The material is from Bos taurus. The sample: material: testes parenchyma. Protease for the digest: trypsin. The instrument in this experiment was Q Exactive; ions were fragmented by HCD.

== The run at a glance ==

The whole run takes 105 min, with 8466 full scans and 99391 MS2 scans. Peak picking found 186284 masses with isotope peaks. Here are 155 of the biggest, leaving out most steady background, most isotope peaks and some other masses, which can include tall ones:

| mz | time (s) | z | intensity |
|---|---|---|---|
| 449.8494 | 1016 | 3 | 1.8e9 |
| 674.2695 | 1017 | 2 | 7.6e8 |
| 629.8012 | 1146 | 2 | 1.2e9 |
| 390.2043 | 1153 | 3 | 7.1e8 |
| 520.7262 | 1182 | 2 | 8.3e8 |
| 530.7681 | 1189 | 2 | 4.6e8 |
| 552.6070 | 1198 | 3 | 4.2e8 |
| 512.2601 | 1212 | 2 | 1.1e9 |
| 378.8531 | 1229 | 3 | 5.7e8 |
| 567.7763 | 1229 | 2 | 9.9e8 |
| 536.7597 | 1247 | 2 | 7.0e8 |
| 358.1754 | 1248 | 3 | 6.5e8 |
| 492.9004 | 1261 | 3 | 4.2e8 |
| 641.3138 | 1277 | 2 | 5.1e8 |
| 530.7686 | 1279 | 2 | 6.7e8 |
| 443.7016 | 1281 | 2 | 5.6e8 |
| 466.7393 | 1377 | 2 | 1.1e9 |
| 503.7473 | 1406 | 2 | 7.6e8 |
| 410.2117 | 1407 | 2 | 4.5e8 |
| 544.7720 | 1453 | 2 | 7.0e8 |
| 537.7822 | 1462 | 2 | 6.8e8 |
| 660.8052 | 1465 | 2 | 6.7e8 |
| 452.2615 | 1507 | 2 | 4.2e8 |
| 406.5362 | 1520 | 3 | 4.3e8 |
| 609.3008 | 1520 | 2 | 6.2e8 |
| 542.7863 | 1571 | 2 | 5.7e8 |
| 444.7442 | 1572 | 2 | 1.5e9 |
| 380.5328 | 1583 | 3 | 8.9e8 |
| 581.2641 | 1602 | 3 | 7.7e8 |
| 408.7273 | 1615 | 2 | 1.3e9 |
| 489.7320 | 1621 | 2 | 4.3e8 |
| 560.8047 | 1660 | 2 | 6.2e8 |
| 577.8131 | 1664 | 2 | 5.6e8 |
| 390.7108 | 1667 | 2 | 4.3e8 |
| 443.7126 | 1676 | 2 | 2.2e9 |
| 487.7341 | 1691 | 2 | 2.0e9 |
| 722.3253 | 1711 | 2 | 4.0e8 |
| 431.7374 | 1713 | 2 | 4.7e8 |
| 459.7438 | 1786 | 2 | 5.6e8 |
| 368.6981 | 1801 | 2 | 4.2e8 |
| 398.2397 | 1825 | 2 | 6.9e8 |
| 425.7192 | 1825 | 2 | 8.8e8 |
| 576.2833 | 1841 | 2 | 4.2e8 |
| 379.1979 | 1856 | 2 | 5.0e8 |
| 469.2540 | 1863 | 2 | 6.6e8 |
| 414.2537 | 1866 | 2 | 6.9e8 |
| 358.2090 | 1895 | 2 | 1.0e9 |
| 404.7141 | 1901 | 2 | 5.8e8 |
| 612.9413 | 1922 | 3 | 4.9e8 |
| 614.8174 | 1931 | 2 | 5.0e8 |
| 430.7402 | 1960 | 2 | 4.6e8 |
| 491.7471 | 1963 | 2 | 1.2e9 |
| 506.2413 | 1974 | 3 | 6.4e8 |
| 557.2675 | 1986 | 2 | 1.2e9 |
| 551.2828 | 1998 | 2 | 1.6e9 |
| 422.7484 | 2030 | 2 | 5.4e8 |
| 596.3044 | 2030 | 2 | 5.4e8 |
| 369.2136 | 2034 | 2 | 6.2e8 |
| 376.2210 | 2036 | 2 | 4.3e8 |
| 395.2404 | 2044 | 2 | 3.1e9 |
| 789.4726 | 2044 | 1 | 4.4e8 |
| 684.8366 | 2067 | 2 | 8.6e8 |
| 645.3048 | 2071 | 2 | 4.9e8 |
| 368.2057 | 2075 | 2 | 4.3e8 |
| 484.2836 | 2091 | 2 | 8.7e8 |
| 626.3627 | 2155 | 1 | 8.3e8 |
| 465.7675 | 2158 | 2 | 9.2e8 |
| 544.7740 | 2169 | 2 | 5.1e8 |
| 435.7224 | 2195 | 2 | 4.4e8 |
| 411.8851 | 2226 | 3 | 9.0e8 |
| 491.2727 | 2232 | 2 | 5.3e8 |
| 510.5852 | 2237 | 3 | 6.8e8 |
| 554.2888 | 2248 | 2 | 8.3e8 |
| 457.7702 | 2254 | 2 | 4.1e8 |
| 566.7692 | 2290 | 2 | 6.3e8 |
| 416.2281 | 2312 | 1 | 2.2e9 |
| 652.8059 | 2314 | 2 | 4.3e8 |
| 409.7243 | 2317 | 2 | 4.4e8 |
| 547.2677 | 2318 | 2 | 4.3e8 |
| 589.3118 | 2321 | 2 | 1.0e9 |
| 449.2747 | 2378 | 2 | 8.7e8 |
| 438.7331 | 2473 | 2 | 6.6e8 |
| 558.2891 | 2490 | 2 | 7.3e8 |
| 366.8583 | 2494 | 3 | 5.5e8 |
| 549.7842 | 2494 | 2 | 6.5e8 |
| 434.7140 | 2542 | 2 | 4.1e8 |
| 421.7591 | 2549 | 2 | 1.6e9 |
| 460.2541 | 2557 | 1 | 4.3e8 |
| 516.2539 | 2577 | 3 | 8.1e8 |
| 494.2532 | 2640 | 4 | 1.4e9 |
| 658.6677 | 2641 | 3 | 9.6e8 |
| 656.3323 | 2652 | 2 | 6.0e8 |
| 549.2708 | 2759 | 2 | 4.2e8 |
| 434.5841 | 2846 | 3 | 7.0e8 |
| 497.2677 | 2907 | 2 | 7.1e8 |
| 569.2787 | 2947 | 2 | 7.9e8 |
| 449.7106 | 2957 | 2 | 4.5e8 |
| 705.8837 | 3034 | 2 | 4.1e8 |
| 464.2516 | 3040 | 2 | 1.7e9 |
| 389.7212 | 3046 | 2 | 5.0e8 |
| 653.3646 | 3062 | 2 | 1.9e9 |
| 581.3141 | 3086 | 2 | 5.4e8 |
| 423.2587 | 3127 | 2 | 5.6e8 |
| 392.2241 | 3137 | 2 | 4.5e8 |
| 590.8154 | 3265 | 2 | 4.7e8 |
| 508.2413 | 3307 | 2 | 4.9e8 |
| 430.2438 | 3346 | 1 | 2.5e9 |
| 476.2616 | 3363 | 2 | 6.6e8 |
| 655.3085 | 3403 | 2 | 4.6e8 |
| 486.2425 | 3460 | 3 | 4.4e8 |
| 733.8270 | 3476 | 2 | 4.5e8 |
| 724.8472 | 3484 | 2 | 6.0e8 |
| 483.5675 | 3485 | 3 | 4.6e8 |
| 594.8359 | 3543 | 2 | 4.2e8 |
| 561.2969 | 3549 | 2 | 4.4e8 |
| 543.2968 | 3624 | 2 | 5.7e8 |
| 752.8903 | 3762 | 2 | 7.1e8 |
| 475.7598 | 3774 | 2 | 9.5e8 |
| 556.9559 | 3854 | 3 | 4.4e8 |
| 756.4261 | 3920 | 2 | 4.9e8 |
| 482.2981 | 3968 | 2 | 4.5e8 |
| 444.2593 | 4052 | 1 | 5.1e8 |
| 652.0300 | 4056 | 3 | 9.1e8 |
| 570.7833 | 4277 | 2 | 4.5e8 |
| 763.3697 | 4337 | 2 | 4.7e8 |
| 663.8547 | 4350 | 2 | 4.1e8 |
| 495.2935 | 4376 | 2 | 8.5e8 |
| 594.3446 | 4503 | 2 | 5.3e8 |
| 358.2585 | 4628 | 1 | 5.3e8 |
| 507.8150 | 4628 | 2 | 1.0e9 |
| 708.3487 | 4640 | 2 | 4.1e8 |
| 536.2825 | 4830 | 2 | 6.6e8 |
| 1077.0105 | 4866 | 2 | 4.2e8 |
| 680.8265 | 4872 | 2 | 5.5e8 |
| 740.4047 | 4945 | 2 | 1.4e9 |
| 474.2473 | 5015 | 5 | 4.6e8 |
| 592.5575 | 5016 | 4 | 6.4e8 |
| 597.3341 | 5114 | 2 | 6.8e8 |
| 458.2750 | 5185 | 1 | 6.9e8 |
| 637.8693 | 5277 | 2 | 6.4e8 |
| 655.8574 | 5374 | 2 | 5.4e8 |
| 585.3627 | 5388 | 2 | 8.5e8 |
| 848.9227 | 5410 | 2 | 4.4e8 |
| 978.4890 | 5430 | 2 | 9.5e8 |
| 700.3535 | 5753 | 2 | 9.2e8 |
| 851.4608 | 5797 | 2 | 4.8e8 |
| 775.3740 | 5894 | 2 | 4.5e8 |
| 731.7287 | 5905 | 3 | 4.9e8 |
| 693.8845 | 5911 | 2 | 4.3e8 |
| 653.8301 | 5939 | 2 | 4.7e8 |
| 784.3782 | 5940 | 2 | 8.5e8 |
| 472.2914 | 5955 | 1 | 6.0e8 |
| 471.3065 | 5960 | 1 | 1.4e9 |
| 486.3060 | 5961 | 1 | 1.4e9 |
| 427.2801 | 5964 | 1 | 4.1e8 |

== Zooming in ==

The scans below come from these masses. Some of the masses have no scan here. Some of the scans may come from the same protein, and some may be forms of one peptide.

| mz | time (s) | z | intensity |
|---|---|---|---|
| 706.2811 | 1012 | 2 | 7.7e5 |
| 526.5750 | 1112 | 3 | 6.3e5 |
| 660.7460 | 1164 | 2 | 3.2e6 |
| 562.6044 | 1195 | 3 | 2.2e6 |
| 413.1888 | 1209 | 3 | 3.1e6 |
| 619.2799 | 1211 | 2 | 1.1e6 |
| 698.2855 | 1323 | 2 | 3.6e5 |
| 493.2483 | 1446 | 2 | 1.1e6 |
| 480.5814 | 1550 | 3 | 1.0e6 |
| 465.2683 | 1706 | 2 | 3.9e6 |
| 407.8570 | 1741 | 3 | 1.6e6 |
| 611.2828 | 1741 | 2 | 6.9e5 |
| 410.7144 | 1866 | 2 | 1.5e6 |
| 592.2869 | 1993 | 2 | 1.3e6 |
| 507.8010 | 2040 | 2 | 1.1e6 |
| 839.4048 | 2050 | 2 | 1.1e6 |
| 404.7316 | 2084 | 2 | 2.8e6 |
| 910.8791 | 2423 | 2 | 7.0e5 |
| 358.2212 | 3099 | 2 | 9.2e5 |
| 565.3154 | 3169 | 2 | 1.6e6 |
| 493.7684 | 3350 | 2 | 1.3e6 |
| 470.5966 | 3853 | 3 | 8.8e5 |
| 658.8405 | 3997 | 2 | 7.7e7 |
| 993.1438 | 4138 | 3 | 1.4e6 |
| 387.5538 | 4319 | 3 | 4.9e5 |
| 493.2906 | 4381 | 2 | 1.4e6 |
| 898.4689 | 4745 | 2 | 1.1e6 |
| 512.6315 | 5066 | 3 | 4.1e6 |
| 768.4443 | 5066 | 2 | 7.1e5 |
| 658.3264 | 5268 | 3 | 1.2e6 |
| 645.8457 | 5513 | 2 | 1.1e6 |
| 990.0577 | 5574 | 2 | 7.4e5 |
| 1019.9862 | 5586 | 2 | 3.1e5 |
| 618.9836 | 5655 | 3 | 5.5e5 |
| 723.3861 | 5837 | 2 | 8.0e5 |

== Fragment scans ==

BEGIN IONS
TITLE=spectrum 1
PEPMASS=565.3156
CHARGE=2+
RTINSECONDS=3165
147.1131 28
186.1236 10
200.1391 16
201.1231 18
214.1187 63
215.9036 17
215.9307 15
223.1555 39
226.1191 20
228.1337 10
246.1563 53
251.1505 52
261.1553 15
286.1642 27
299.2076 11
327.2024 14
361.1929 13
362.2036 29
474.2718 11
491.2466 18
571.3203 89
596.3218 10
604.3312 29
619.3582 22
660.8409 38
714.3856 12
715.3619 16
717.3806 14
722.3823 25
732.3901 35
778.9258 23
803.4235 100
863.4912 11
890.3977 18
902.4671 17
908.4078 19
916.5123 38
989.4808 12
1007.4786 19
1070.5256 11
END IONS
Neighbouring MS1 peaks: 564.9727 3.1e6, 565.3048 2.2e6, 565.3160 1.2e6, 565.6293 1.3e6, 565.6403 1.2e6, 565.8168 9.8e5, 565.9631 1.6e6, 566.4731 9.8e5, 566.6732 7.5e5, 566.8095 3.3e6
Identified fragments: y1 +K = 147.1131, y3 +SQ = 362.2036, y4 +E = 491.2466, y5 +I = 604.3312, y6 +Q = 732.3901, y7 +A = 803.4235, y8 +L = 916.5123, b3 +GGV = 214.1187, b4 +L = 327.2024, y6-18 = 714.3856, y6-17 = 715.3619, a3 = 186.1236, a4 = 299.2076
Peptide: GGVLAQIESQK 99%

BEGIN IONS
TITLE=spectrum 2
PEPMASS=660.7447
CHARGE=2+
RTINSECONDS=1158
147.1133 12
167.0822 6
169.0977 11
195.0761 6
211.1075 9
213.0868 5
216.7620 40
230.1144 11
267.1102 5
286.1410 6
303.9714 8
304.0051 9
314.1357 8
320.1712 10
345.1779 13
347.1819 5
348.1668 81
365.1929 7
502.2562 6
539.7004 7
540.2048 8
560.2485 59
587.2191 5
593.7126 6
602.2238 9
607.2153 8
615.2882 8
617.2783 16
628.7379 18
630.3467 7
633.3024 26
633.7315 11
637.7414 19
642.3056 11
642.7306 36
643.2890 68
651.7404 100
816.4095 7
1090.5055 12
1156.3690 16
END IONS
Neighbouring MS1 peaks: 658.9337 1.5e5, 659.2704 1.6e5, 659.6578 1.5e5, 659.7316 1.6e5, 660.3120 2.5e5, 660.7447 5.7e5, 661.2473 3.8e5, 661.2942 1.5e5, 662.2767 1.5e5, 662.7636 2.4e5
Identified fragments: no ion series assigned
Peptide: none found

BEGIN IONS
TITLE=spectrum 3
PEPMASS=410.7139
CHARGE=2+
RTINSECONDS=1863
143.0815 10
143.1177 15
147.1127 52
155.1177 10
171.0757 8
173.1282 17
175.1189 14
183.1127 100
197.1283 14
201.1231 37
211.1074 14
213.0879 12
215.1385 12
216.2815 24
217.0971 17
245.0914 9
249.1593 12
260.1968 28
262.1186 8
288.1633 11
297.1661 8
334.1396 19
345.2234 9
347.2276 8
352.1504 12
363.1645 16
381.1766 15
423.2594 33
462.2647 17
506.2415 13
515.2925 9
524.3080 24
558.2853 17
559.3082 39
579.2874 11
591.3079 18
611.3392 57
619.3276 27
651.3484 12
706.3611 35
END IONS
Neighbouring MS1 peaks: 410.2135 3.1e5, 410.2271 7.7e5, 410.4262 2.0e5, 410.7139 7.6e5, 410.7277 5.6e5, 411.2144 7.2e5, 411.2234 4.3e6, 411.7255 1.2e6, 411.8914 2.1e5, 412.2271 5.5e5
Identified fragments: y1 +K = 147.1127, y3 +LS = 347.2276, y5 +PD = 559.3082, b2 +FN = 262.1186, b2-17 = 245.0914
Peptide: FNPDLSK 80%

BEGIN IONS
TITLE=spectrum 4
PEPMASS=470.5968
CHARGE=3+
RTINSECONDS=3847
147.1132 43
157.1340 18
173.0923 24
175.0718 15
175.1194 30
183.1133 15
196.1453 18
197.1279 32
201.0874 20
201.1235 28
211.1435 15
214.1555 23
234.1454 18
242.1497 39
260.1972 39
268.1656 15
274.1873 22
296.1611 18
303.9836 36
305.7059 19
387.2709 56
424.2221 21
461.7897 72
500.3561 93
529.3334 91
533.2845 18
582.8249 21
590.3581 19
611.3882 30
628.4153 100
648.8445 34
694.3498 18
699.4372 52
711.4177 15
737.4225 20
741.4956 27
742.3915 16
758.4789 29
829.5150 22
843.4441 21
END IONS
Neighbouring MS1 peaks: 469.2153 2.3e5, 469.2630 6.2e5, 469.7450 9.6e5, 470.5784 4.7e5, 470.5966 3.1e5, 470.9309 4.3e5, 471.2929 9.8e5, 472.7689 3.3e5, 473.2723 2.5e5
Identified fragments: y1 +K = 147.1132, y2 +S = 234.1454, y6 = 711.4177, y11^2 = 648.8445, y10-17^2 = 582.8249, a2 = 201.1235
Peptide: LDQQTLHNLLSK 90%
Further peaks fit a co-eluting peptide: EAIQLIVR, 2+, precursor 471.29. Ions: y1 = 175.1194, b2 = 201.0874, y2 = 274.1873, y3 = 387.2709, y4 = 500.3561, y5 = 628.4153, y6 = 741.4956

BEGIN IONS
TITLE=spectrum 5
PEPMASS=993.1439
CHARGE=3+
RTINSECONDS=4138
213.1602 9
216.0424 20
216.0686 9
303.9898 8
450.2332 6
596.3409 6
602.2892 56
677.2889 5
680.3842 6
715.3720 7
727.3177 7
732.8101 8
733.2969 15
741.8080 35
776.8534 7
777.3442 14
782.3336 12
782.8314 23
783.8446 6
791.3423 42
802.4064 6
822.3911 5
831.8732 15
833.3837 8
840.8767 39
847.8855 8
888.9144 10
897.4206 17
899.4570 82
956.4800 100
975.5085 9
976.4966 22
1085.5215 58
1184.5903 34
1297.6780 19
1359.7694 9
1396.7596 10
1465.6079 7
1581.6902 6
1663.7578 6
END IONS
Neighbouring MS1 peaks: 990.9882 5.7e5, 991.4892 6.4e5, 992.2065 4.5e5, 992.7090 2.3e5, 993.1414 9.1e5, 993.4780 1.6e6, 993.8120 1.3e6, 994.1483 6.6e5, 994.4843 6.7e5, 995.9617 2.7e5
Identified fragments: y5 = 602.2892, y6 +L = 715.3720, y7 +S = 802.4064, y8 +P = 899.4570, y8^2 = 450.2332, y9 +G = 956.4800, y10 +E = 1085.5215, y11 +V = 1184.5903, y12 +L = 1297.6780, b12^2 = 677.2889, b13^2 +E = 741.8080, b14 +V = 1581.6902, b14^2 = 791.3423, b15^2 +V = 840.8767, b16^2 +L = 897.4206, b13-18^2 = 732.8101, b13-17^2 = 733.2969, b14-18^2 = 782.3336, b14-17^2 = 782.8314, b15-18^2 = 831.8732, internal VL = 213.1602
Peptide: QSQGQDHLSQEDEVVLVEGPSLPENSR 90%

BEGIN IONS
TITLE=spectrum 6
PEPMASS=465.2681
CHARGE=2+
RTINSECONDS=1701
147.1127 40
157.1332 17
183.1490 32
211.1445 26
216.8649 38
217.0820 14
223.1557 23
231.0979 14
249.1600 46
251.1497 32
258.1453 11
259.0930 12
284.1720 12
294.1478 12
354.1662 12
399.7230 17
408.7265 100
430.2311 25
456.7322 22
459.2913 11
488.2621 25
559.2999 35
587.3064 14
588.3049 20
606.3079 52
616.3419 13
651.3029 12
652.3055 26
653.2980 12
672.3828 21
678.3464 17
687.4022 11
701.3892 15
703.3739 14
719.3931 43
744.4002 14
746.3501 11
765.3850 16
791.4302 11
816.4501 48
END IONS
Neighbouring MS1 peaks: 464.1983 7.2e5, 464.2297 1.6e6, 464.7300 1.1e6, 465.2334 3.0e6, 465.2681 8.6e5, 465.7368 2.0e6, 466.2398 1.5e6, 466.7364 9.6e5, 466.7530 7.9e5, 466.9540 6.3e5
Identified fragments: y1 +K = 147.1127, y5 = 606.3079, y6 +L = 719.3931, y7 +P = 816.4501, y7^2 = 408.7265, b2 +IP = 211.1445, y2-17 = 258.1453, y6-18 = 701.3892, y7-18^2 = 399.7230, a2 = 183.1490, internal TE = 231.0979
Peptide: IPLTTEQK 95%

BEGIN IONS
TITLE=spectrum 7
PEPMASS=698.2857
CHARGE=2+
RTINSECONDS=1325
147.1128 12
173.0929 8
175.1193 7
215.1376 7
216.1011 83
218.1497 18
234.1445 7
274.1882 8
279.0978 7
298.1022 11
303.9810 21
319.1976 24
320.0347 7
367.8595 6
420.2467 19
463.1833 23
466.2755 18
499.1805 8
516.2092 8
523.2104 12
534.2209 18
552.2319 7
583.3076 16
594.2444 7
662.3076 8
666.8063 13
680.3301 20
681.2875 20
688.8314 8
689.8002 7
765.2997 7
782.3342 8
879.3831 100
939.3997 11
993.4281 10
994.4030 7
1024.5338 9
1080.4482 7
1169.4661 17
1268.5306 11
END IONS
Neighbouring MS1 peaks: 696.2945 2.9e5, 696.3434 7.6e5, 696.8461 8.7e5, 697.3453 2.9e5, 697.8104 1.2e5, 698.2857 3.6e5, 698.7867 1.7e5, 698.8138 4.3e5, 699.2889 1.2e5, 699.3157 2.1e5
Identified fragments: y1 +R = 175.1193, y4 +GMC[Carbamidomethyl] = 523.2104, y5 +A = 594.2444, y6 +S = 681.2875, y7 +T = 782.3342, y8 +P = 879.3831, y9 +N = 993.4281, y10 +S = 1080.4482, y7-17 = 765.2997, b3-18 = 298.1022, b5-18 = 499.1805, a2 = 173.0929
Peptide: EADSNPTSAGMC[Carbamidomethyl]R 99%

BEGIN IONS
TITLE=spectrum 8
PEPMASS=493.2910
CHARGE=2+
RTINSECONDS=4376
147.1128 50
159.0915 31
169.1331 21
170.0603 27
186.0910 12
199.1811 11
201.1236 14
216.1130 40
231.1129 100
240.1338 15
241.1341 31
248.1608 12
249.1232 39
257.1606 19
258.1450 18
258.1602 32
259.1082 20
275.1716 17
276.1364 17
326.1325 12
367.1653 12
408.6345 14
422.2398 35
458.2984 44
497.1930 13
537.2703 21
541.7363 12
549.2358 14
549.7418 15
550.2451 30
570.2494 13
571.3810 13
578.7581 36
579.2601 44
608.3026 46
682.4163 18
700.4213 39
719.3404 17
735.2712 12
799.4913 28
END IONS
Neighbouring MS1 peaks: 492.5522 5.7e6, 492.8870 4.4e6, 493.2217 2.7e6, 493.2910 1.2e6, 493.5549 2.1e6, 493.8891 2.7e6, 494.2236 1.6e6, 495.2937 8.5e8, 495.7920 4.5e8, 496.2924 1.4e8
Identified fragments: y1 +K = 147.1128, y2 +T = 248.1608, y4 +PI = 458.2984, y5 +L = 571.3810, y6 +E = 700.4213, y7 +V = 799.4913, y6-18 = 682.4163, a2 = 258.1602, imm. W = 159.0915
Peptide: WVELPITK 99%

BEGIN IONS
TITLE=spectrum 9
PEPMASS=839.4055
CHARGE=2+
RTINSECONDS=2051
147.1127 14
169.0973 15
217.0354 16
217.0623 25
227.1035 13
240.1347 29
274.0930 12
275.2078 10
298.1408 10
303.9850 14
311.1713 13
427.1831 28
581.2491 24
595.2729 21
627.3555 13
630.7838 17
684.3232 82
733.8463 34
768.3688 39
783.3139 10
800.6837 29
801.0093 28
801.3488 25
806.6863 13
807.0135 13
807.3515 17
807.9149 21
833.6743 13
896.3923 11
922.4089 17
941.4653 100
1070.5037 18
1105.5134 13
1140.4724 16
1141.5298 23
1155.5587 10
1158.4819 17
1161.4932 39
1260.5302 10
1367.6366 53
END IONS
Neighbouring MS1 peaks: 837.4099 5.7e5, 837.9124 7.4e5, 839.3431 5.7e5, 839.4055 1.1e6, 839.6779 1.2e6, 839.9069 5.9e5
Identified fragments: y7 = 627.3555, y10 +PGC[Carbamidomethyl] = 941.4653, y11 +E = 1070.5037, y12 +A = 1141.5298, y14 +PE = 1367.6366, y14^2 = 684.3232, y16^2 +PA = 768.3688, b3 +AAP = 240.1347, b4 +A = 311.1713, internal APE = 298.1408, internal PEAE = 427.1831, internal PAPEAE = 595.2729
Peptide: AAPAPEAEPGC[Carbamidomethyl]PVAAGGR 90%

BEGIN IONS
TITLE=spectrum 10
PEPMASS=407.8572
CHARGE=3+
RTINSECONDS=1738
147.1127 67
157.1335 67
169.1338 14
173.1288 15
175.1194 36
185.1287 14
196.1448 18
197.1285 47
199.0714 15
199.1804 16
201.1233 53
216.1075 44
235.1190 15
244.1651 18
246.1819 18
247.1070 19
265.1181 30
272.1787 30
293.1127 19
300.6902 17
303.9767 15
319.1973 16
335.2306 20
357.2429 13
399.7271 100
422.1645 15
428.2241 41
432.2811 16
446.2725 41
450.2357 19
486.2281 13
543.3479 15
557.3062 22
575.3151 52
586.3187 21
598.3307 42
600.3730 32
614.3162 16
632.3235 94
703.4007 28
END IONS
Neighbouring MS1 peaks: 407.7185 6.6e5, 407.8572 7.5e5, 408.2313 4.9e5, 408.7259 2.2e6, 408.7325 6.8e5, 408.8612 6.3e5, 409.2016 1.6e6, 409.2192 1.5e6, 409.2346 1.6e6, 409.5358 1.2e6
Identified fragments: y1 +K = 147.1127, y4 +SGH = 428.2241, y6 +GL = 598.3307, b2 +YE = 293.1127, a2 = 265.1181
Peptide: YEEAMGLSGHK 90%

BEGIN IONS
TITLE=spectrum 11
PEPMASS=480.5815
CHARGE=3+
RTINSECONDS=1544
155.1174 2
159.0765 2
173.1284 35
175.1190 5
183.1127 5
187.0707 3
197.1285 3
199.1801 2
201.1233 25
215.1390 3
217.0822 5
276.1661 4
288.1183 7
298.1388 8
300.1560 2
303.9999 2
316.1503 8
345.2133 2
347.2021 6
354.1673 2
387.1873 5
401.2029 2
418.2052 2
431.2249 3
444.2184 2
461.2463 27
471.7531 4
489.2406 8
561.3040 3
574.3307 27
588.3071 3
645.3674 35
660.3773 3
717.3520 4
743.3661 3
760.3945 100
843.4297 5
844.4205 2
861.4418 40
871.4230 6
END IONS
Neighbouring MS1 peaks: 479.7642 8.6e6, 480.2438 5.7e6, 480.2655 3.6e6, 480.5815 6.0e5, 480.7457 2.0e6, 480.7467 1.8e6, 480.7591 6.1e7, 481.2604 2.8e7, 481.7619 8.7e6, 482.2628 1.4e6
Identified fragments: no ion series assigned
Peptide: unassigned
Seems to contain ions of: VTDALNATR, 2+, precursor 480.76. Ions: y1 = 175.1190, b2 = 201.1233, y2 = 276.1661, b3 = 316.1503, y3 = 347.2021, b4 = 387.1873, y4 = 461.2463, y5 = 574.3307, y6 = 645.3674, y7 = 760.3945, y8 = 861.4418

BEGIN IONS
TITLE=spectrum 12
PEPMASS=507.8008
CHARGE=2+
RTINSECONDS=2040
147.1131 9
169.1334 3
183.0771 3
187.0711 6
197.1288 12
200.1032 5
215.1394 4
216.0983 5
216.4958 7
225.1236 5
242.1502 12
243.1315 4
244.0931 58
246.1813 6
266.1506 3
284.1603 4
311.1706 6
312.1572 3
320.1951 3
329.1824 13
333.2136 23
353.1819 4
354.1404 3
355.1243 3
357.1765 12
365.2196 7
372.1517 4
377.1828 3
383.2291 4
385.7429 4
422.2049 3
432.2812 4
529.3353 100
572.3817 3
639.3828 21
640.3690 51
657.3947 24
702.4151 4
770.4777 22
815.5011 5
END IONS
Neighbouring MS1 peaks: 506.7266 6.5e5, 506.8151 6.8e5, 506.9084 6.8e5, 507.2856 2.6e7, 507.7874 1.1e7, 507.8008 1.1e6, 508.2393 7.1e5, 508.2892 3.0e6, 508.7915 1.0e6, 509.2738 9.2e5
Identified fragments: y1 +K = 147.1131, y6 = 702.4151, y7 +L = 815.5011, b2 +AQ = 200.1032, b6 = 639.3828, b2-17 = 183.0771
Peptide: AQLLVNTQK 75%
Further peaks fit a co-eluting peptide: GGEIQPVSVK, 2+, precursor 507.28. Ions: b3 = 244.0931, y2 = 246.1813, y3 = 333.2136, b4 = 357.1765, y4 = 432.2812, y5 = 529.3353, y6 = 657.3947, y7 = 770.4777

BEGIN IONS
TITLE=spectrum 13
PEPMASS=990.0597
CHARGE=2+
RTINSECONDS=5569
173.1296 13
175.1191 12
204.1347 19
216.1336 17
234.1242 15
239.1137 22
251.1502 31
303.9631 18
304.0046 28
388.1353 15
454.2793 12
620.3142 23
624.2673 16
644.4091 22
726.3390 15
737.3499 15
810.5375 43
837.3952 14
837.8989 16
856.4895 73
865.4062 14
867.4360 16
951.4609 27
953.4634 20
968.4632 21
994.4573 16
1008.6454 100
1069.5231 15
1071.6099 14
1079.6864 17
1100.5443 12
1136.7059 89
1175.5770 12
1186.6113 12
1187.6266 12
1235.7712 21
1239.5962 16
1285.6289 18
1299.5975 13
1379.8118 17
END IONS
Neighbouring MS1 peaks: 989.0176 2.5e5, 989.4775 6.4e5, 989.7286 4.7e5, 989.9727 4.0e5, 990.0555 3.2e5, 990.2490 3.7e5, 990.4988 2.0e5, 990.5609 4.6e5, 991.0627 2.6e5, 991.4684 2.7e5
Identified fragments: y2 +GK = 204.1347, y8 = 810.5375, y10 +PT = 1008.6454, y11 +A = 1079.6864, y12 +G = 1136.7059, y13 +V = 1235.7712, y15 +GS = 1379.8118, b7-18 = 726.3390, b10-18 = 953.4634, internal EEE = 388.1353
Peptide: LVEEEGSVGAPTPGLLLIGK 90%

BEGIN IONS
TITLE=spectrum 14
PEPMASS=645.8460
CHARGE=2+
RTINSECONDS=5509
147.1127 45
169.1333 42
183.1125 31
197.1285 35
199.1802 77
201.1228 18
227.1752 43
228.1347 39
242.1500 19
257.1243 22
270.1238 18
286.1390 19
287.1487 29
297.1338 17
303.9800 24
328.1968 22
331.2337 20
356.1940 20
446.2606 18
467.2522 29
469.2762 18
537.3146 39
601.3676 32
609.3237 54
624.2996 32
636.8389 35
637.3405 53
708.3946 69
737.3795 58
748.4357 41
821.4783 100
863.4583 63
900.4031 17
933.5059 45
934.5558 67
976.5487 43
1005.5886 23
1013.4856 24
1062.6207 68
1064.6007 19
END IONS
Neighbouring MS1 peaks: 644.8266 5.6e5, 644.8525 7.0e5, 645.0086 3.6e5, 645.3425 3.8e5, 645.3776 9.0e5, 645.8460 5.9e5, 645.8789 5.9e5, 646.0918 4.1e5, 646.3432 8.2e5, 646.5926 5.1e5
Identified fragments: y1 +K = 147.1127, y6 = 601.3676, y7 +F = 748.4357, y8 +D = 863.4583, y9 +I = 976.5487, b2-18 = 297.1338, b8-18 = 900.4031, b9-18 = 1013.4856, a2 = 287.1487, parent-18^2 = 636.8389, parent-17^2 = 637.3405
Peptide: QWIDFGGNLIK 99%
Further peaks fit a co-eluting peptide: GAVGALLVYDIAK, 2+, precursor 645.38. Ions: b3 = 228.1347, y3 = 331.2337, b5 = 356.1940, y4 = 446.2606, b6 = 469.2762, y5 = 609.3237, y6 = 708.3946, y7 = 821.4783, y8 = 934.5558, y10 = 1062.6207

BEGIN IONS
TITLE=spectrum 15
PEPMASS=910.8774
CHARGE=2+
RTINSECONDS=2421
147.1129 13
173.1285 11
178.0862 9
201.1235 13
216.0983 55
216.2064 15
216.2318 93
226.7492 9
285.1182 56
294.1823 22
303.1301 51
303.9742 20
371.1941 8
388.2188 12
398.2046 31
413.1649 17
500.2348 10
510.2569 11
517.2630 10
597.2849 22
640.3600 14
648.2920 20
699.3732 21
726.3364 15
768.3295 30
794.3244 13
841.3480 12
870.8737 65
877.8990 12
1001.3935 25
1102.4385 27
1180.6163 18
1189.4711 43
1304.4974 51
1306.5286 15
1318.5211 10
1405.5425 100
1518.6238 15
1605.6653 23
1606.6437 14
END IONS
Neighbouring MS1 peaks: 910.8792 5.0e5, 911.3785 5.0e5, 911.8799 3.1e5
Identified fragments: y1 +K = 147.1129, y2 +F = 294.1823, y4 +SE = 510.2569, y5 +S = 597.2849, y6 +E = 726.3364, y8 +C[Carbamidomethyl]D = 1001.3935, y9 +T = 1102.4385, y10 +S = 1189.4711, y11 +D = 1304.4974, y12 +T = 1405.5425, y13 +L = 1518.6238, y14 +S = 1605.6653, b2 +TN = 216.0983, b3 +S = 303.1301, b5 +LT = 517.2630, y14-18^2 = 794.3244, b3-18 = 285.1182, b4-18 = 398.2046, b5-17 = 500.2348, internal SL-28 = 173.1285, internal SL = 201.1235
Peptide: TNSLTDSTC[Carbamidomethyl]DESSEFK 99%

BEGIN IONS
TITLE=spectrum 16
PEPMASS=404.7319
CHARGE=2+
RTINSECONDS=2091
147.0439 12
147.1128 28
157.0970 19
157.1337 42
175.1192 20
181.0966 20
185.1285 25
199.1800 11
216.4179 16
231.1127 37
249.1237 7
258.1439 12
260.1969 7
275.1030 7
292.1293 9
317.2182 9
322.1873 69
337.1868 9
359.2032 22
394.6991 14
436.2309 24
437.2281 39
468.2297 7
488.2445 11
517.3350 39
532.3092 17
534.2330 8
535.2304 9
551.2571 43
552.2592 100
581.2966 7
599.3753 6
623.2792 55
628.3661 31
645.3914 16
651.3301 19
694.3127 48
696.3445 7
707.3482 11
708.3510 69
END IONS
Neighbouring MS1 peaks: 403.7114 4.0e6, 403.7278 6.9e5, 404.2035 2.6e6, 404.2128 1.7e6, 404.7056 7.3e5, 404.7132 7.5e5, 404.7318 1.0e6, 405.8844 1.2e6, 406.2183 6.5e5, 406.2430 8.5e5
Identified fragments: y1 +K = 147.1128, y2 +I = 260.1969, y3 +G = 317.2182, y5 +SL = 517.3350, y6 +Q = 645.3914, b2 +YQ = 292.1293, y6-17 = 628.3661, b2-17 = 275.1030
Peptide: YQSLGIK 99%

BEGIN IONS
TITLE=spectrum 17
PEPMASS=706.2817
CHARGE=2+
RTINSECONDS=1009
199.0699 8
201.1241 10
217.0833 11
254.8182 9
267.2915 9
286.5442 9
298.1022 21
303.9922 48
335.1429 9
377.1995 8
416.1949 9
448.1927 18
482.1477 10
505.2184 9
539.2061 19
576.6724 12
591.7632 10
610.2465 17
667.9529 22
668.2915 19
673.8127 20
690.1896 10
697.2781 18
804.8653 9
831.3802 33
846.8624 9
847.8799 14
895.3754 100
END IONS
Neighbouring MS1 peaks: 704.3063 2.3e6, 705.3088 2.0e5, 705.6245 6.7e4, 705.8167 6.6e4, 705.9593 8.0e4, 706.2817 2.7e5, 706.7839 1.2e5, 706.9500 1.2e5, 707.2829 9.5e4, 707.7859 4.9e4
Against scan 7, this peptide measures about 15.99 Da heavier. Moved by the same mass: scan 7's y4 to 539.2061, y5 to 610.2465, y6 to 697.2781, y8 to 895.3754.
Identified fragments: y4 = 539.2061, y5 +A = 610.2465, y6 +S = 697.2781, y8 +PT = 895.3754, y8^2 = 448.1927, y9^2 +N = 505.2184, y8-64 = 831.3802, y8-64^2 = 416.1949, b3-18 = 298.1022
Peptide: EADSNPTSAGM[Oxidation]C[Carbamidomethyl]R 90%

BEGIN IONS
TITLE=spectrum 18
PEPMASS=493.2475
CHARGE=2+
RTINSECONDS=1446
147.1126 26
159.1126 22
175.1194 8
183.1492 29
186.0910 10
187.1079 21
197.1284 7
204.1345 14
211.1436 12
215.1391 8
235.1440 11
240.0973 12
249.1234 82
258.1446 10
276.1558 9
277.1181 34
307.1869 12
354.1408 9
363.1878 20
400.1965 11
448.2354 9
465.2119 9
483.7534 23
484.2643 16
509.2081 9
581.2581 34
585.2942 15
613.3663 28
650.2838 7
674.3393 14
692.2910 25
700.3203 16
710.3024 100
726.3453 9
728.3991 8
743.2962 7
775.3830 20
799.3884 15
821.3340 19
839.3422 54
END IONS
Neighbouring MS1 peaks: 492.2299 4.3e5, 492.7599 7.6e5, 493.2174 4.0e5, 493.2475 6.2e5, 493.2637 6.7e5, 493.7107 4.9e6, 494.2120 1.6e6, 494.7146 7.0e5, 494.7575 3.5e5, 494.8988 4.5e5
Identified fragments: y1 +R = 175.1194, y4 +MAA = 448.2354, y5 +H = 585.2942, y6 +D = 700.3203, y7 +V = 799.3884, y7^2 = 400.1965, b2 +SV = 187.1079, a2 = 159.1126
Peptide: SVVDHMAAR 90%
Further peaks fit a co-eluting peptide: FEESMSEK, 2+, precursor 493.71. Ions: y1 = 147.1126, y2 = 276.1558, b2 = 277.1181, y3 = 363.1878, y5 = 581.2581, y6 = 710.3024, y7 = 839.3422

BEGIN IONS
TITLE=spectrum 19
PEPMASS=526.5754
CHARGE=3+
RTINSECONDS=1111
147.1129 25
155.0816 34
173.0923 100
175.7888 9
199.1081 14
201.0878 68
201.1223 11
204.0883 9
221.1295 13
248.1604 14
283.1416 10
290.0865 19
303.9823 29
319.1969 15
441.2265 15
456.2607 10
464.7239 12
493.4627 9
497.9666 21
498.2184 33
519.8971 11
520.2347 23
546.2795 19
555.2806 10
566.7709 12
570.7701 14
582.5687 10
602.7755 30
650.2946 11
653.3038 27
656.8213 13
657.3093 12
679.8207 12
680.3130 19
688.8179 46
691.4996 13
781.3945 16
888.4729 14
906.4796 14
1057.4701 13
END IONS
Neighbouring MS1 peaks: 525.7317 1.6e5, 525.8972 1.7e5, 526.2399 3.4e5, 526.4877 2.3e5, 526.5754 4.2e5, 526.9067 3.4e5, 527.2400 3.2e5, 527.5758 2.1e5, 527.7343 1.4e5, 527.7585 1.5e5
Identified fragments: y1 +K = 147.1129, y2 +T = 248.1604, y3 +A = 319.1969, y4 +H = 456.2607, y7 +STH = 781.3945, y8^2 +M[Oxidation] = 464.7239, y9 +E = 1057.4701, y10^2 +F = 602.7755, y11^2 +T = 653.3038, y12^2 +A = 688.8179, b2 +AE = 201.0878, b5 +ATF = 520.2347, y12-64^2 = 656.8213, y12-18^2 = 679.8207, y12-17^2 = 680.3130, a2 = 173.0923
Peptide: AEATFEM[Oxidation]STHHATK picked at isotope +1 99%

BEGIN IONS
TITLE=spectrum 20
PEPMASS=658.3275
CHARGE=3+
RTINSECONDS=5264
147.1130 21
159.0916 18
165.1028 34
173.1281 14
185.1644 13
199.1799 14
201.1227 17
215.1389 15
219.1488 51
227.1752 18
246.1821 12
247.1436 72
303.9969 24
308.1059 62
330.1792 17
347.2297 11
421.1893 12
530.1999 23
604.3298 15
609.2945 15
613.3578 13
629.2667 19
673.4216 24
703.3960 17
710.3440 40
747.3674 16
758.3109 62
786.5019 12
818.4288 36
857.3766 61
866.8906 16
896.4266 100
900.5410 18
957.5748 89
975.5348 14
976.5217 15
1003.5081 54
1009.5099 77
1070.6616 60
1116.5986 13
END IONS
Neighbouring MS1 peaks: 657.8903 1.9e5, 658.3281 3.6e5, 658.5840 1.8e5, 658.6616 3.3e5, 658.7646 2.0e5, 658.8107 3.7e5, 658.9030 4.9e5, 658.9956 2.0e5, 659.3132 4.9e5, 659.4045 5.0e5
Identified fragments: y1 +K = 147.1130, y3 +SL = 347.2297, y5 +QE = 604.3298, y6 +V = 703.3960, y7 +D = 818.4288, y9 +GQ = 1003.5081, y10 +L = 1116.5986, b4 = 530.1999, b5 +V = 629.2667, b6 +E = 758.3109, b7 +V = 857.3766
Peptide: DHNYVEVLGQDVQESLK 99%
Further peaks fit a co-eluting peptide: FC[Carbamidomethyl]IWTESAFR, 2+, precursor 658.81. Ions: b2 = 308.1059, b3 = 421.1893, y6 = 710.3440, y7 = 896.4266, y8 = 1009.5099

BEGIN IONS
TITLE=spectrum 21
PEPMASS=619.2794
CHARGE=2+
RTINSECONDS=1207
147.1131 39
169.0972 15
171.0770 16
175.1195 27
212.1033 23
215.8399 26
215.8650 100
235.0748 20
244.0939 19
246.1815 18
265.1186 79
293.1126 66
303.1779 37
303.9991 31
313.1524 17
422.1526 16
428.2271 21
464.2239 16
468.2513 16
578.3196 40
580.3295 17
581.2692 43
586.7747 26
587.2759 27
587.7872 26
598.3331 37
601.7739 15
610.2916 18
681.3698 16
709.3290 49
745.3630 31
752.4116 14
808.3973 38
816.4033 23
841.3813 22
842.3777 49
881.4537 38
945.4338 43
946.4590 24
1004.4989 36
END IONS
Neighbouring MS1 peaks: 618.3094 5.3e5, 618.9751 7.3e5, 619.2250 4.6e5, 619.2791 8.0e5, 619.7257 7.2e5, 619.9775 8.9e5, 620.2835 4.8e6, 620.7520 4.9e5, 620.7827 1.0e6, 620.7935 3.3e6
Against scan 10, this peptide measures about 15.99 Da heavier. The peaks in common include that scan's b2, y1, y4 and y6.
Identified fragments: y1 +K = 147.1131, y4 +SGH = 428.2271, y6 +GL = 598.3331, y7 +M[Oxidation] = 745.3630, y8 +A = 816.4033, y9 +E = 945.4338, b2 +YE = 293.1126, b3 +E = 422.1526, y6-18 = 580.3295, y7-64 = 681.3698, y9-18^2 = 464.2239, a2 = 265.1186, parent-64^2 = 587.2759
Peptide: YEEAM[Oxidation]GLSGHK 99%

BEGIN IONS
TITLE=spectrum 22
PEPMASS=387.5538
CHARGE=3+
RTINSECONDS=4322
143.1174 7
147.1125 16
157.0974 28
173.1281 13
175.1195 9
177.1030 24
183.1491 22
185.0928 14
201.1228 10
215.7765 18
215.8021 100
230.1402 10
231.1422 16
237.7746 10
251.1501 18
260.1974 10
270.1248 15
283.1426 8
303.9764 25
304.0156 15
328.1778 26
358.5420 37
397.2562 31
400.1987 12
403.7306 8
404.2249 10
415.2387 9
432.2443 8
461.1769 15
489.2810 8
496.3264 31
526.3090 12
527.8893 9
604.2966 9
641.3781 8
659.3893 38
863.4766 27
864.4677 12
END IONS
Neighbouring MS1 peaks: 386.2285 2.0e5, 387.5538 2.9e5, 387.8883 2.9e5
Identified fragments: y1 +K = 147.1125, y2 +L = 260.1974, y3 +H = 397.2562, y4 +V = 496.3264, y5 +Y = 659.3893, y6^2 +F = 403.7306, y7 +G = 863.4766, y7^2 = 432.2443, y9^3 +PL = 358.5420, b2 +SP = 185.0928, a2 = 157.0974, internal YVH = 400.1987
Peptide: SPLGFYVHLK 99%

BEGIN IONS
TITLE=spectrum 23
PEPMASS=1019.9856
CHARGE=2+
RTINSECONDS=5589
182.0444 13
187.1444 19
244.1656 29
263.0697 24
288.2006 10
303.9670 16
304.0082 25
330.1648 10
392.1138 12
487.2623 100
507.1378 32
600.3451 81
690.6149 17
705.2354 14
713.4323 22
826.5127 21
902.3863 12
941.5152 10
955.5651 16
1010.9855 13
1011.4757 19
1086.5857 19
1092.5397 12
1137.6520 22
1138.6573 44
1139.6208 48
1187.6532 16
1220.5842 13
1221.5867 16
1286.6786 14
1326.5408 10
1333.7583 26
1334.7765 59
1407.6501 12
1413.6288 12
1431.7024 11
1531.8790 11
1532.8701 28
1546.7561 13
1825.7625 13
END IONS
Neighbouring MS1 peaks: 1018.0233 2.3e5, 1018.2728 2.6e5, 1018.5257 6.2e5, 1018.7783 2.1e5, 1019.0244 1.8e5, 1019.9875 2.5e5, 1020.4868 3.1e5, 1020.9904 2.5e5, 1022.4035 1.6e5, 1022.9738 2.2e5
Identified fragments: y5 = 487.2623, y6 +L = 600.3451, y7 +I = 713.4323, y8 +L = 826.5127, y9 +E = 955.5651, y10 +M = 1086.5857, y11 +T = 1187.6532, y13 +DE = 1431.7024, y14 +D = 1546.7561, b3 +TLD = 330.1648, b11 = 1326.5408, a2 = 187.1444, parent-18^2 = 1010.9855, parent-17^2 = 1011.4757
Peptide: TLDYDDETMELILPSGAR 99%

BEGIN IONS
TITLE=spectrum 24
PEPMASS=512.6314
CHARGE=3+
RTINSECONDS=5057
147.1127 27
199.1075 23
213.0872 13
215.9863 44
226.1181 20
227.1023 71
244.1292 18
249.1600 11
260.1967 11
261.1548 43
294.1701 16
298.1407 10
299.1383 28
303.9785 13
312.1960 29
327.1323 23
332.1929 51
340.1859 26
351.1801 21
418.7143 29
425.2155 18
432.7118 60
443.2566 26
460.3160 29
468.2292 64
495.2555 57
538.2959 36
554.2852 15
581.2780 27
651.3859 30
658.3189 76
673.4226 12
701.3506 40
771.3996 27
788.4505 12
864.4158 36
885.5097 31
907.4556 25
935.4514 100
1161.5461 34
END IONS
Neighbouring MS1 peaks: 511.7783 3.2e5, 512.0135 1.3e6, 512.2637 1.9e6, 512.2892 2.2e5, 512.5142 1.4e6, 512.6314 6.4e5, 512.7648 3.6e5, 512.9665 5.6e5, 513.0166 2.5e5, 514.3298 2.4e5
Identified fragments: y1 +K = 147.1127, y2 +L = 260.1967, y4 +SL = 460.3160, y6 +NV = 673.4226, y7 +D = 788.4505, y8 +P = 885.5097, y8^2 = 443.2566, b4 = 425.2155, b5 +L = 538.2959, b6 +I = 651.3859
Peptide: SSLHLIPDNVSLLK 99%
Further peaks fit a co-eluting peptide: RHPYFYAPELLYYANK, 4+, precursor 512.01. Ions: y2 = 261.1548, b2 = 294.1701, y3 = 332.1929, y4 = 495.2555, b4 = 554.2852, y5 = 658.3189, b5 = 701.3506, y6 = 771.3996, b6 = 864.4158, b7 = 935.4514, b9 = 1161.5461

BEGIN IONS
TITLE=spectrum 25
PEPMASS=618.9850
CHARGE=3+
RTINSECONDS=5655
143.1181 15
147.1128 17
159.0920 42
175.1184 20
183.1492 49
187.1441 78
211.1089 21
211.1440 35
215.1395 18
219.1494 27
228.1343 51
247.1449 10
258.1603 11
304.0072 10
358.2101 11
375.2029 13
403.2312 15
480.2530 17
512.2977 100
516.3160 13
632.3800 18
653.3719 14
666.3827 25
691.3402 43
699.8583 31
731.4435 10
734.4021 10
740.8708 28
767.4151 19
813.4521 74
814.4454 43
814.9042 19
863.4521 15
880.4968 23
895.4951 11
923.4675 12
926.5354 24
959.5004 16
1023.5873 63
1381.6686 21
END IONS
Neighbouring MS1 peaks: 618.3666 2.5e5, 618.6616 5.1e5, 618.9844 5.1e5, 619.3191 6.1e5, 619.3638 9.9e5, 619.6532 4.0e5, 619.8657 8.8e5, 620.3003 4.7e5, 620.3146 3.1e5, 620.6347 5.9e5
Identified fragments: y1 +R = 175.1184, y3 +LD = 403.2312, y4 +I = 516.3160, y5 +H = 653.3719, y6 +N = 767.4151, y7 +L = 880.4968, y12 = 1381.6686, y12^2 = 691.3402, y13^2 +V = 740.8708, b2 +VQ = 228.1343, b3 +F = 375.2029, b2-17 = 211.1089
Peptide: VQFVGDDDVLNHILDR 99%
Further peaks fit a co-eluting peptide: TLPLFYGSIVK, 2+, precursor 619.36. Ions: y1 = 147.1128, b2 = 215.1395, y6 = 666.3827, y7 = 813.4521, y8 = 926.5354, y9 = 1023.5873

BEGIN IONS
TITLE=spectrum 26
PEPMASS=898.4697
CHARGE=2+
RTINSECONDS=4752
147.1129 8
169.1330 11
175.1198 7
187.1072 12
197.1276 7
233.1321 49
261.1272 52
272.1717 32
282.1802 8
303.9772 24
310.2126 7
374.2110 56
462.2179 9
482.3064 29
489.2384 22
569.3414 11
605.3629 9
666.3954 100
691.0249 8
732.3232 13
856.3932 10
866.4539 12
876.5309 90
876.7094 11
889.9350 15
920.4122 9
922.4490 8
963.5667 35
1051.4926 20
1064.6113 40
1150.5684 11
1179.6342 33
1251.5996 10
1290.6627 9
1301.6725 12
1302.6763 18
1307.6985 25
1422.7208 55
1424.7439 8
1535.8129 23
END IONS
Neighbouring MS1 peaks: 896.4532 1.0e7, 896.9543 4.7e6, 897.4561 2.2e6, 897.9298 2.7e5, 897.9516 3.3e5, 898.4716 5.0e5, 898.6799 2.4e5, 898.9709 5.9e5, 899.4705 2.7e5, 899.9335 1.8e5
Identified fragments: y1 +R = 175.1198, y2 +P = 272.1717, y4 +PL = 482.3064, y5 +S = 569.3414, y6 +P = 666.3954, y8 +PL = 876.5309, y9 +S = 963.5667, y10 +T = 1064.6113, y11 +D = 1179.6342, y12 +Q = 1307.6985, y13 +D = 1422.7208, y14 +L = 1535.8129, b2 +M[Oxidation]L = 261.1272, b3 +L = 374.2110, b4 +D = 489.2384, b6 +QD = 732.3232, b8 +TS = 920.4122, y12-17 = 1290.6627, b2-64 = 197.1276, b3-64 = 310.2126, a2 = 233.1321, internal PLPSPL = 605.3629
Peptide: M[Oxidation]LLDQDTSPLPSPLPR 99%

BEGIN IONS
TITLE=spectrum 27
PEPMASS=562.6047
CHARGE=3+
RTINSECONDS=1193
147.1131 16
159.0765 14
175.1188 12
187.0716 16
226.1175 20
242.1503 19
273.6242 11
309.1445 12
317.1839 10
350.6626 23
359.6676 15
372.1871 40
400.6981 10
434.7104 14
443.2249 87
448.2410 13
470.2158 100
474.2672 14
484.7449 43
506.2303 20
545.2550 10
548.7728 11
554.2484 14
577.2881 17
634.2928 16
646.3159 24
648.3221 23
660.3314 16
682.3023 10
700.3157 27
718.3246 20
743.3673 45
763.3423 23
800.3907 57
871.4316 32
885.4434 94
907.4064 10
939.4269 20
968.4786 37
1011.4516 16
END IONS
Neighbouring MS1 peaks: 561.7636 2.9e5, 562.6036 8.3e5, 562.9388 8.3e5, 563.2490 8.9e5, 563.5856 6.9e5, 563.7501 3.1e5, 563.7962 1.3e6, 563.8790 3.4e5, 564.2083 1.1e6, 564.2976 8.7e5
Identified fragments: y1 +R = 175.1188, y4 +EVA = 474.2672, y6 +GD = 646.3159, y7 +P = 743.3673, y7^2 = 372.1871, y8 +G = 800.3907, y8^2 = 400.6981, y9 +A = 871.4316, y10 +P = 968.4786, y10^2 = 484.7449, b5^2 = 273.6242, b6^2 +A = 309.1445, b7 +T = 718.3246, b7^2 = 359.6676, b7-18 = 700.3157, b7-18^2 = 350.6626, b9-18^2 = 434.7104, internal SA = 159.0765, internal PAG = 226.1175
Peptide: HPSHSATPAGPGDEVAR 99%

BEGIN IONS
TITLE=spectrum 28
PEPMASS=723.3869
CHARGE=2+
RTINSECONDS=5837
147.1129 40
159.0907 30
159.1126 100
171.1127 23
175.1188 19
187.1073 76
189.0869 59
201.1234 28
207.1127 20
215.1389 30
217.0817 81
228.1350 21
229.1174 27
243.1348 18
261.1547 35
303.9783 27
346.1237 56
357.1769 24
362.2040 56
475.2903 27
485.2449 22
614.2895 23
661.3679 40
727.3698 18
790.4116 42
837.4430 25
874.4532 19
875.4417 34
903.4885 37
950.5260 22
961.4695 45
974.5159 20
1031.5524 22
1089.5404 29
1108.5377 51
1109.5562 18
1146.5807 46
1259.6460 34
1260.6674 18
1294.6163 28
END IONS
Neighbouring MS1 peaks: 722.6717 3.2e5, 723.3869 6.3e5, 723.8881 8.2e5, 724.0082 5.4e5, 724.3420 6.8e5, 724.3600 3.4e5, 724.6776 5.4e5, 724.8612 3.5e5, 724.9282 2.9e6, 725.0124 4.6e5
Identified fragments: y1 +K = 147.1129, y2 +N = 261.1547, y3 +T = 362.2040, y4 +I = 475.2903, y5 +W = 661.3679, y6 +E = 790.4116, y7 +L = 903.4885, y8 +Q = 1031.5524, y9 +D = 1146.5807, y10 +L = 1259.6460, b2 +SV = 187.1073, a2 = 159.1126, internal LD-28 = 201.1234, internal IT = 215.1389, internal LD = 229.1174, internal LE = 243.1348, internal LDQ = 357.1769, imm. W = 159.0907
Peptide: SVLDQLEWITNK 99%
Further peaks fit a co-eluting peptide: SEEITTGSAWFSFLESHNK, 3+, precursor 724.01. Ions: b2 = 217.0817, b3 = 346.1237, y4 = 485.2449, y5 = 614.2895, y6 = 727.3698, y8 = 961.4695, y9 = 1108.5377, y10 = 1294.6163

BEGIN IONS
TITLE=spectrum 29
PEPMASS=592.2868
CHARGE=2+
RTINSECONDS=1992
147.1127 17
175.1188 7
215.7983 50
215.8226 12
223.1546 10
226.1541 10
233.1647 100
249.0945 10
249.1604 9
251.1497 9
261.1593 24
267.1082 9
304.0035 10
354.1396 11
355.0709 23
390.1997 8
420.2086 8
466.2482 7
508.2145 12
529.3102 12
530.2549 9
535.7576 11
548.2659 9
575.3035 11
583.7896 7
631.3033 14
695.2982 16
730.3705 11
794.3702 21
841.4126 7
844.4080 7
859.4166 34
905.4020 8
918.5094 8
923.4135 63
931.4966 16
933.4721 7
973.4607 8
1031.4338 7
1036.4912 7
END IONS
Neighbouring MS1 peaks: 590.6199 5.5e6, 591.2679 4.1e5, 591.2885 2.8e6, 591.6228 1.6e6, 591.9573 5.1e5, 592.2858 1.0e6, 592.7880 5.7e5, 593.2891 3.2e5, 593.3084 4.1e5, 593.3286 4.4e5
Identified fragments: y1 +K = 147.1127, y4 +GSE = 420.2086, y5 +Q = 548.2659, y6 +M[Oxidation] = 695.2982, y7 +V = 794.3702, y8 +E = 923.4135, y9 +I = 1036.4912, b2 +FI = 261.1593, b3 +E = 390.1997, y5-18 = 530.2549, y6-64 = 631.3033, y7-64 = 730.3705, y8-64 = 859.4166, y8-18 = 905.4020, b9-64 = 973.4607, a2 = 233.1647
Peptide: FIEVM[Oxidation]QGSEK 99%

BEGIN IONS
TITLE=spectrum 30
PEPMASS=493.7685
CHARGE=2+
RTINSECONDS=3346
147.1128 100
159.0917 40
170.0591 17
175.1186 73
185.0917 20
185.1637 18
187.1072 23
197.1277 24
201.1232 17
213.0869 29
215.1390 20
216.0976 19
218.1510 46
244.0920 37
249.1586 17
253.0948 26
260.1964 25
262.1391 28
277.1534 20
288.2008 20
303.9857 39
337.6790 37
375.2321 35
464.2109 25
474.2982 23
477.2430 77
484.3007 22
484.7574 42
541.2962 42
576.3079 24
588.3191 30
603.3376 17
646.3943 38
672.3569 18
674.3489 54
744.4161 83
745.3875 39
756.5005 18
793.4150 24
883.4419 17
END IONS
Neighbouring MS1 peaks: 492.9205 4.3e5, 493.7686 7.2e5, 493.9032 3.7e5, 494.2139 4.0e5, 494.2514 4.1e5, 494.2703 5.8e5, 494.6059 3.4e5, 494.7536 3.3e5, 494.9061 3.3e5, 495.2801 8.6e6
Identified fragments: no ion series assigned
Peptide: no confident match

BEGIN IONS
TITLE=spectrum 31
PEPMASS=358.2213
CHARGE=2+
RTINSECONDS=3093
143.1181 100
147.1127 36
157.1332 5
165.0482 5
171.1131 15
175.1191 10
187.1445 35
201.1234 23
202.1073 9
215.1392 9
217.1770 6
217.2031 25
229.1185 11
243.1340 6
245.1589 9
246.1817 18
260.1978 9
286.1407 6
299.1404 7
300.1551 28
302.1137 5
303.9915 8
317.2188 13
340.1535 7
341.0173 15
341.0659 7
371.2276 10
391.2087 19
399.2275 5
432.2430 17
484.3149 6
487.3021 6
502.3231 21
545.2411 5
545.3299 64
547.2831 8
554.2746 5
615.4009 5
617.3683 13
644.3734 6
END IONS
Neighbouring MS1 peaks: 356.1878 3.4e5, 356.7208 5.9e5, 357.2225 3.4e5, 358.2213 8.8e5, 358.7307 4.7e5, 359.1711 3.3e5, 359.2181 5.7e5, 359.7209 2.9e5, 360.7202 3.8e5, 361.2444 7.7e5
Identified fragments: y1 +K = 147.1127, y2 +V = 246.1817, y3 +A = 317.2188, y4 +D = 432.2430, y5 +L = 545.3299, b2 +GI = 171.1131, b4 +LD = 399.2275, a2 = 143.1181, a4 = 371.2276, internal LD-28 = 201.1234, internal LD = 229.1185, internal DAV = 286.1407, internal LDA = 300.1551
Peptide: GILDAVK 90%

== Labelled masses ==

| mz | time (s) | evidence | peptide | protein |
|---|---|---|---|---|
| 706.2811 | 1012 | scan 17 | EADSNPTSAGM[Oxidation]C[Carbamidomethyl]R | NUP85 |
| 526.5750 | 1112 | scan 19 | AEATFEM[Oxidation]STHHATK picked at isotope +1 | MYCBP2 |
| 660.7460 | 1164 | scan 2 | unknown | - |
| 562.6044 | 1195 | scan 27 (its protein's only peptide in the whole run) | HPSHSATPAGPGDEVAR | ARFIP2 (rests on one peptide) |
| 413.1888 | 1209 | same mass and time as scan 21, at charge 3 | YEEAM[Oxidation]GLSGHK | NFATC2IP |
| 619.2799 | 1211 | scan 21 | YEEAM[Oxidation]GLSGHK | NFATC2IP |
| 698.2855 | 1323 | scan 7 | EADSNPTSAGMC[Carbamidomethyl]R | NUP85 |
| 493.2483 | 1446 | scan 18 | SVVDHMAAR | NFATC2IP |
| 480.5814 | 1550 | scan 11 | unknown | - |
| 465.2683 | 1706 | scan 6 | IPLTTEQK | NUP85 |
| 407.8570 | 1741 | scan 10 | YEEAMGLSGHK | NFATC2IP |
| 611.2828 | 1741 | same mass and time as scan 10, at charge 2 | YEEAMGLSGHK | NFATC2IP |
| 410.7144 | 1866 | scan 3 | FNPDLSK (uncertain) | MYCBP2, if the peptide is right |
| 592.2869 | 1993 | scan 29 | FIEVM[Oxidation]QGSEK | RBM12B |
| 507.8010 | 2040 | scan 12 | AQLLVNTQK (uncertain) | ORC2, if the peptide is right |
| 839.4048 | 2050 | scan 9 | AAPAPEAEPGC[Carbamidomethyl]PVAAGGR | ZNF622 |
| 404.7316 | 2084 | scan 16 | YQSLGIK | MYCBP2 |
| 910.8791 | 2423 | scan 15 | TNSLTDSTC[Carbamidomethyl]DESSEFK | MYCBP2 |
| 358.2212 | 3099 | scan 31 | GILDAVK | MYCBP2 |
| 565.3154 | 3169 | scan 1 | GGVLAQIESQK | MRCL |
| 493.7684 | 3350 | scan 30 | unknown | - |
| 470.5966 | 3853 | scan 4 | LDQQTLHNLLSK | ORC2 |
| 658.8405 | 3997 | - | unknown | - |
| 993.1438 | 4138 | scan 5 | QSQGQDHLSQEDEVVLVEGPSLPENSR | NFATC2IP |
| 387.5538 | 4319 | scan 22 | SPLGFYVHLK | RBM12B |
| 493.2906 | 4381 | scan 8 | WVELPITK | MYCBP2 |
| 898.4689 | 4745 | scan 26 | M[Oxidation]LLDQDTSPLPSPLPR | NFATC2IP |
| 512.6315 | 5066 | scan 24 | SSLHLIPDNVSLLK | NFATC2IP |
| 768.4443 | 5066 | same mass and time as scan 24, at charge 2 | SSLHLIPDNVSLLK | NFATC2IP |
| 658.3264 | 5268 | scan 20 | DHNYVEVLGQDVQESLK | ORC2 |
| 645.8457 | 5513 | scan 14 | QWIDFGGNLIK | RBM12B |
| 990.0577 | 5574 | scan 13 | LVEEEGSVGAPTPGLLLIGK | MRCL |
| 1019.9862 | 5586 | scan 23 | TLDYDDETMELILPSGAR | ZNF622 |
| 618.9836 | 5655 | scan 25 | VQFVGDDDVLNHILDR | ORC2 |
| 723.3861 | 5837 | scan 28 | SVLDQLEWITNK | ORC2 |

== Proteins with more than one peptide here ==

- Scans 1 and 13: 2 peptides of C-type lectin domain family 18 member C (MRCL, A6QQ44). These scans cover residues 336-346 and 561-580 of its 624 residues.
- Scans 4, 20, 25 and 28: 4 peptides of Origin recognition complex subunit 2 (ORC2, A6QNM3). These scans cover residues 15-30, 68-84, 268-279 and 368-379 of its 577 residues. Scan 12 may belong here too.
- Scans 5, 10, 18, 21, 24 and 26: 5 peptides of NFATC2-interacting protein (NFATC2IP, F6QF17). These scans cover residues 131-144, 189-204, 235-261, 286-294 and 376-386 of its 424 residues.
- Scans 6, 7 and 17: 2 peptides of Nuclear pore complex protein Nup85 (NUP85, Q3ZC98). These scans cover residues 219-231 and 442-449 of its 656 residues.
- Scans 8, 15, 16, 19 and 31: 5 peptides of E3 ubiquitin-protein ligase MYCBP2 (MYCBP2, A0AAA9SEE8). These scans cover residues 556-562, 571-578, 827-833, 3037-3052 and 3232-3245 of its 4771 residues. Scan 3 may belong here too.
- Scans 9 and 23: 2 peptides of Cytoplasmic 60S subunit biogenesis factor ZNF622 (ZNF622, F1N194). These scans cover residues 180-197 and 402-419 of its 506 residues.
- Scans 14, 22 and 29: 3 peptides of RNA binding motif protein 12B (RBM12B, A0ABI0NWG1). These scans cover residues 222-242 and 280-289 of its 984 residues.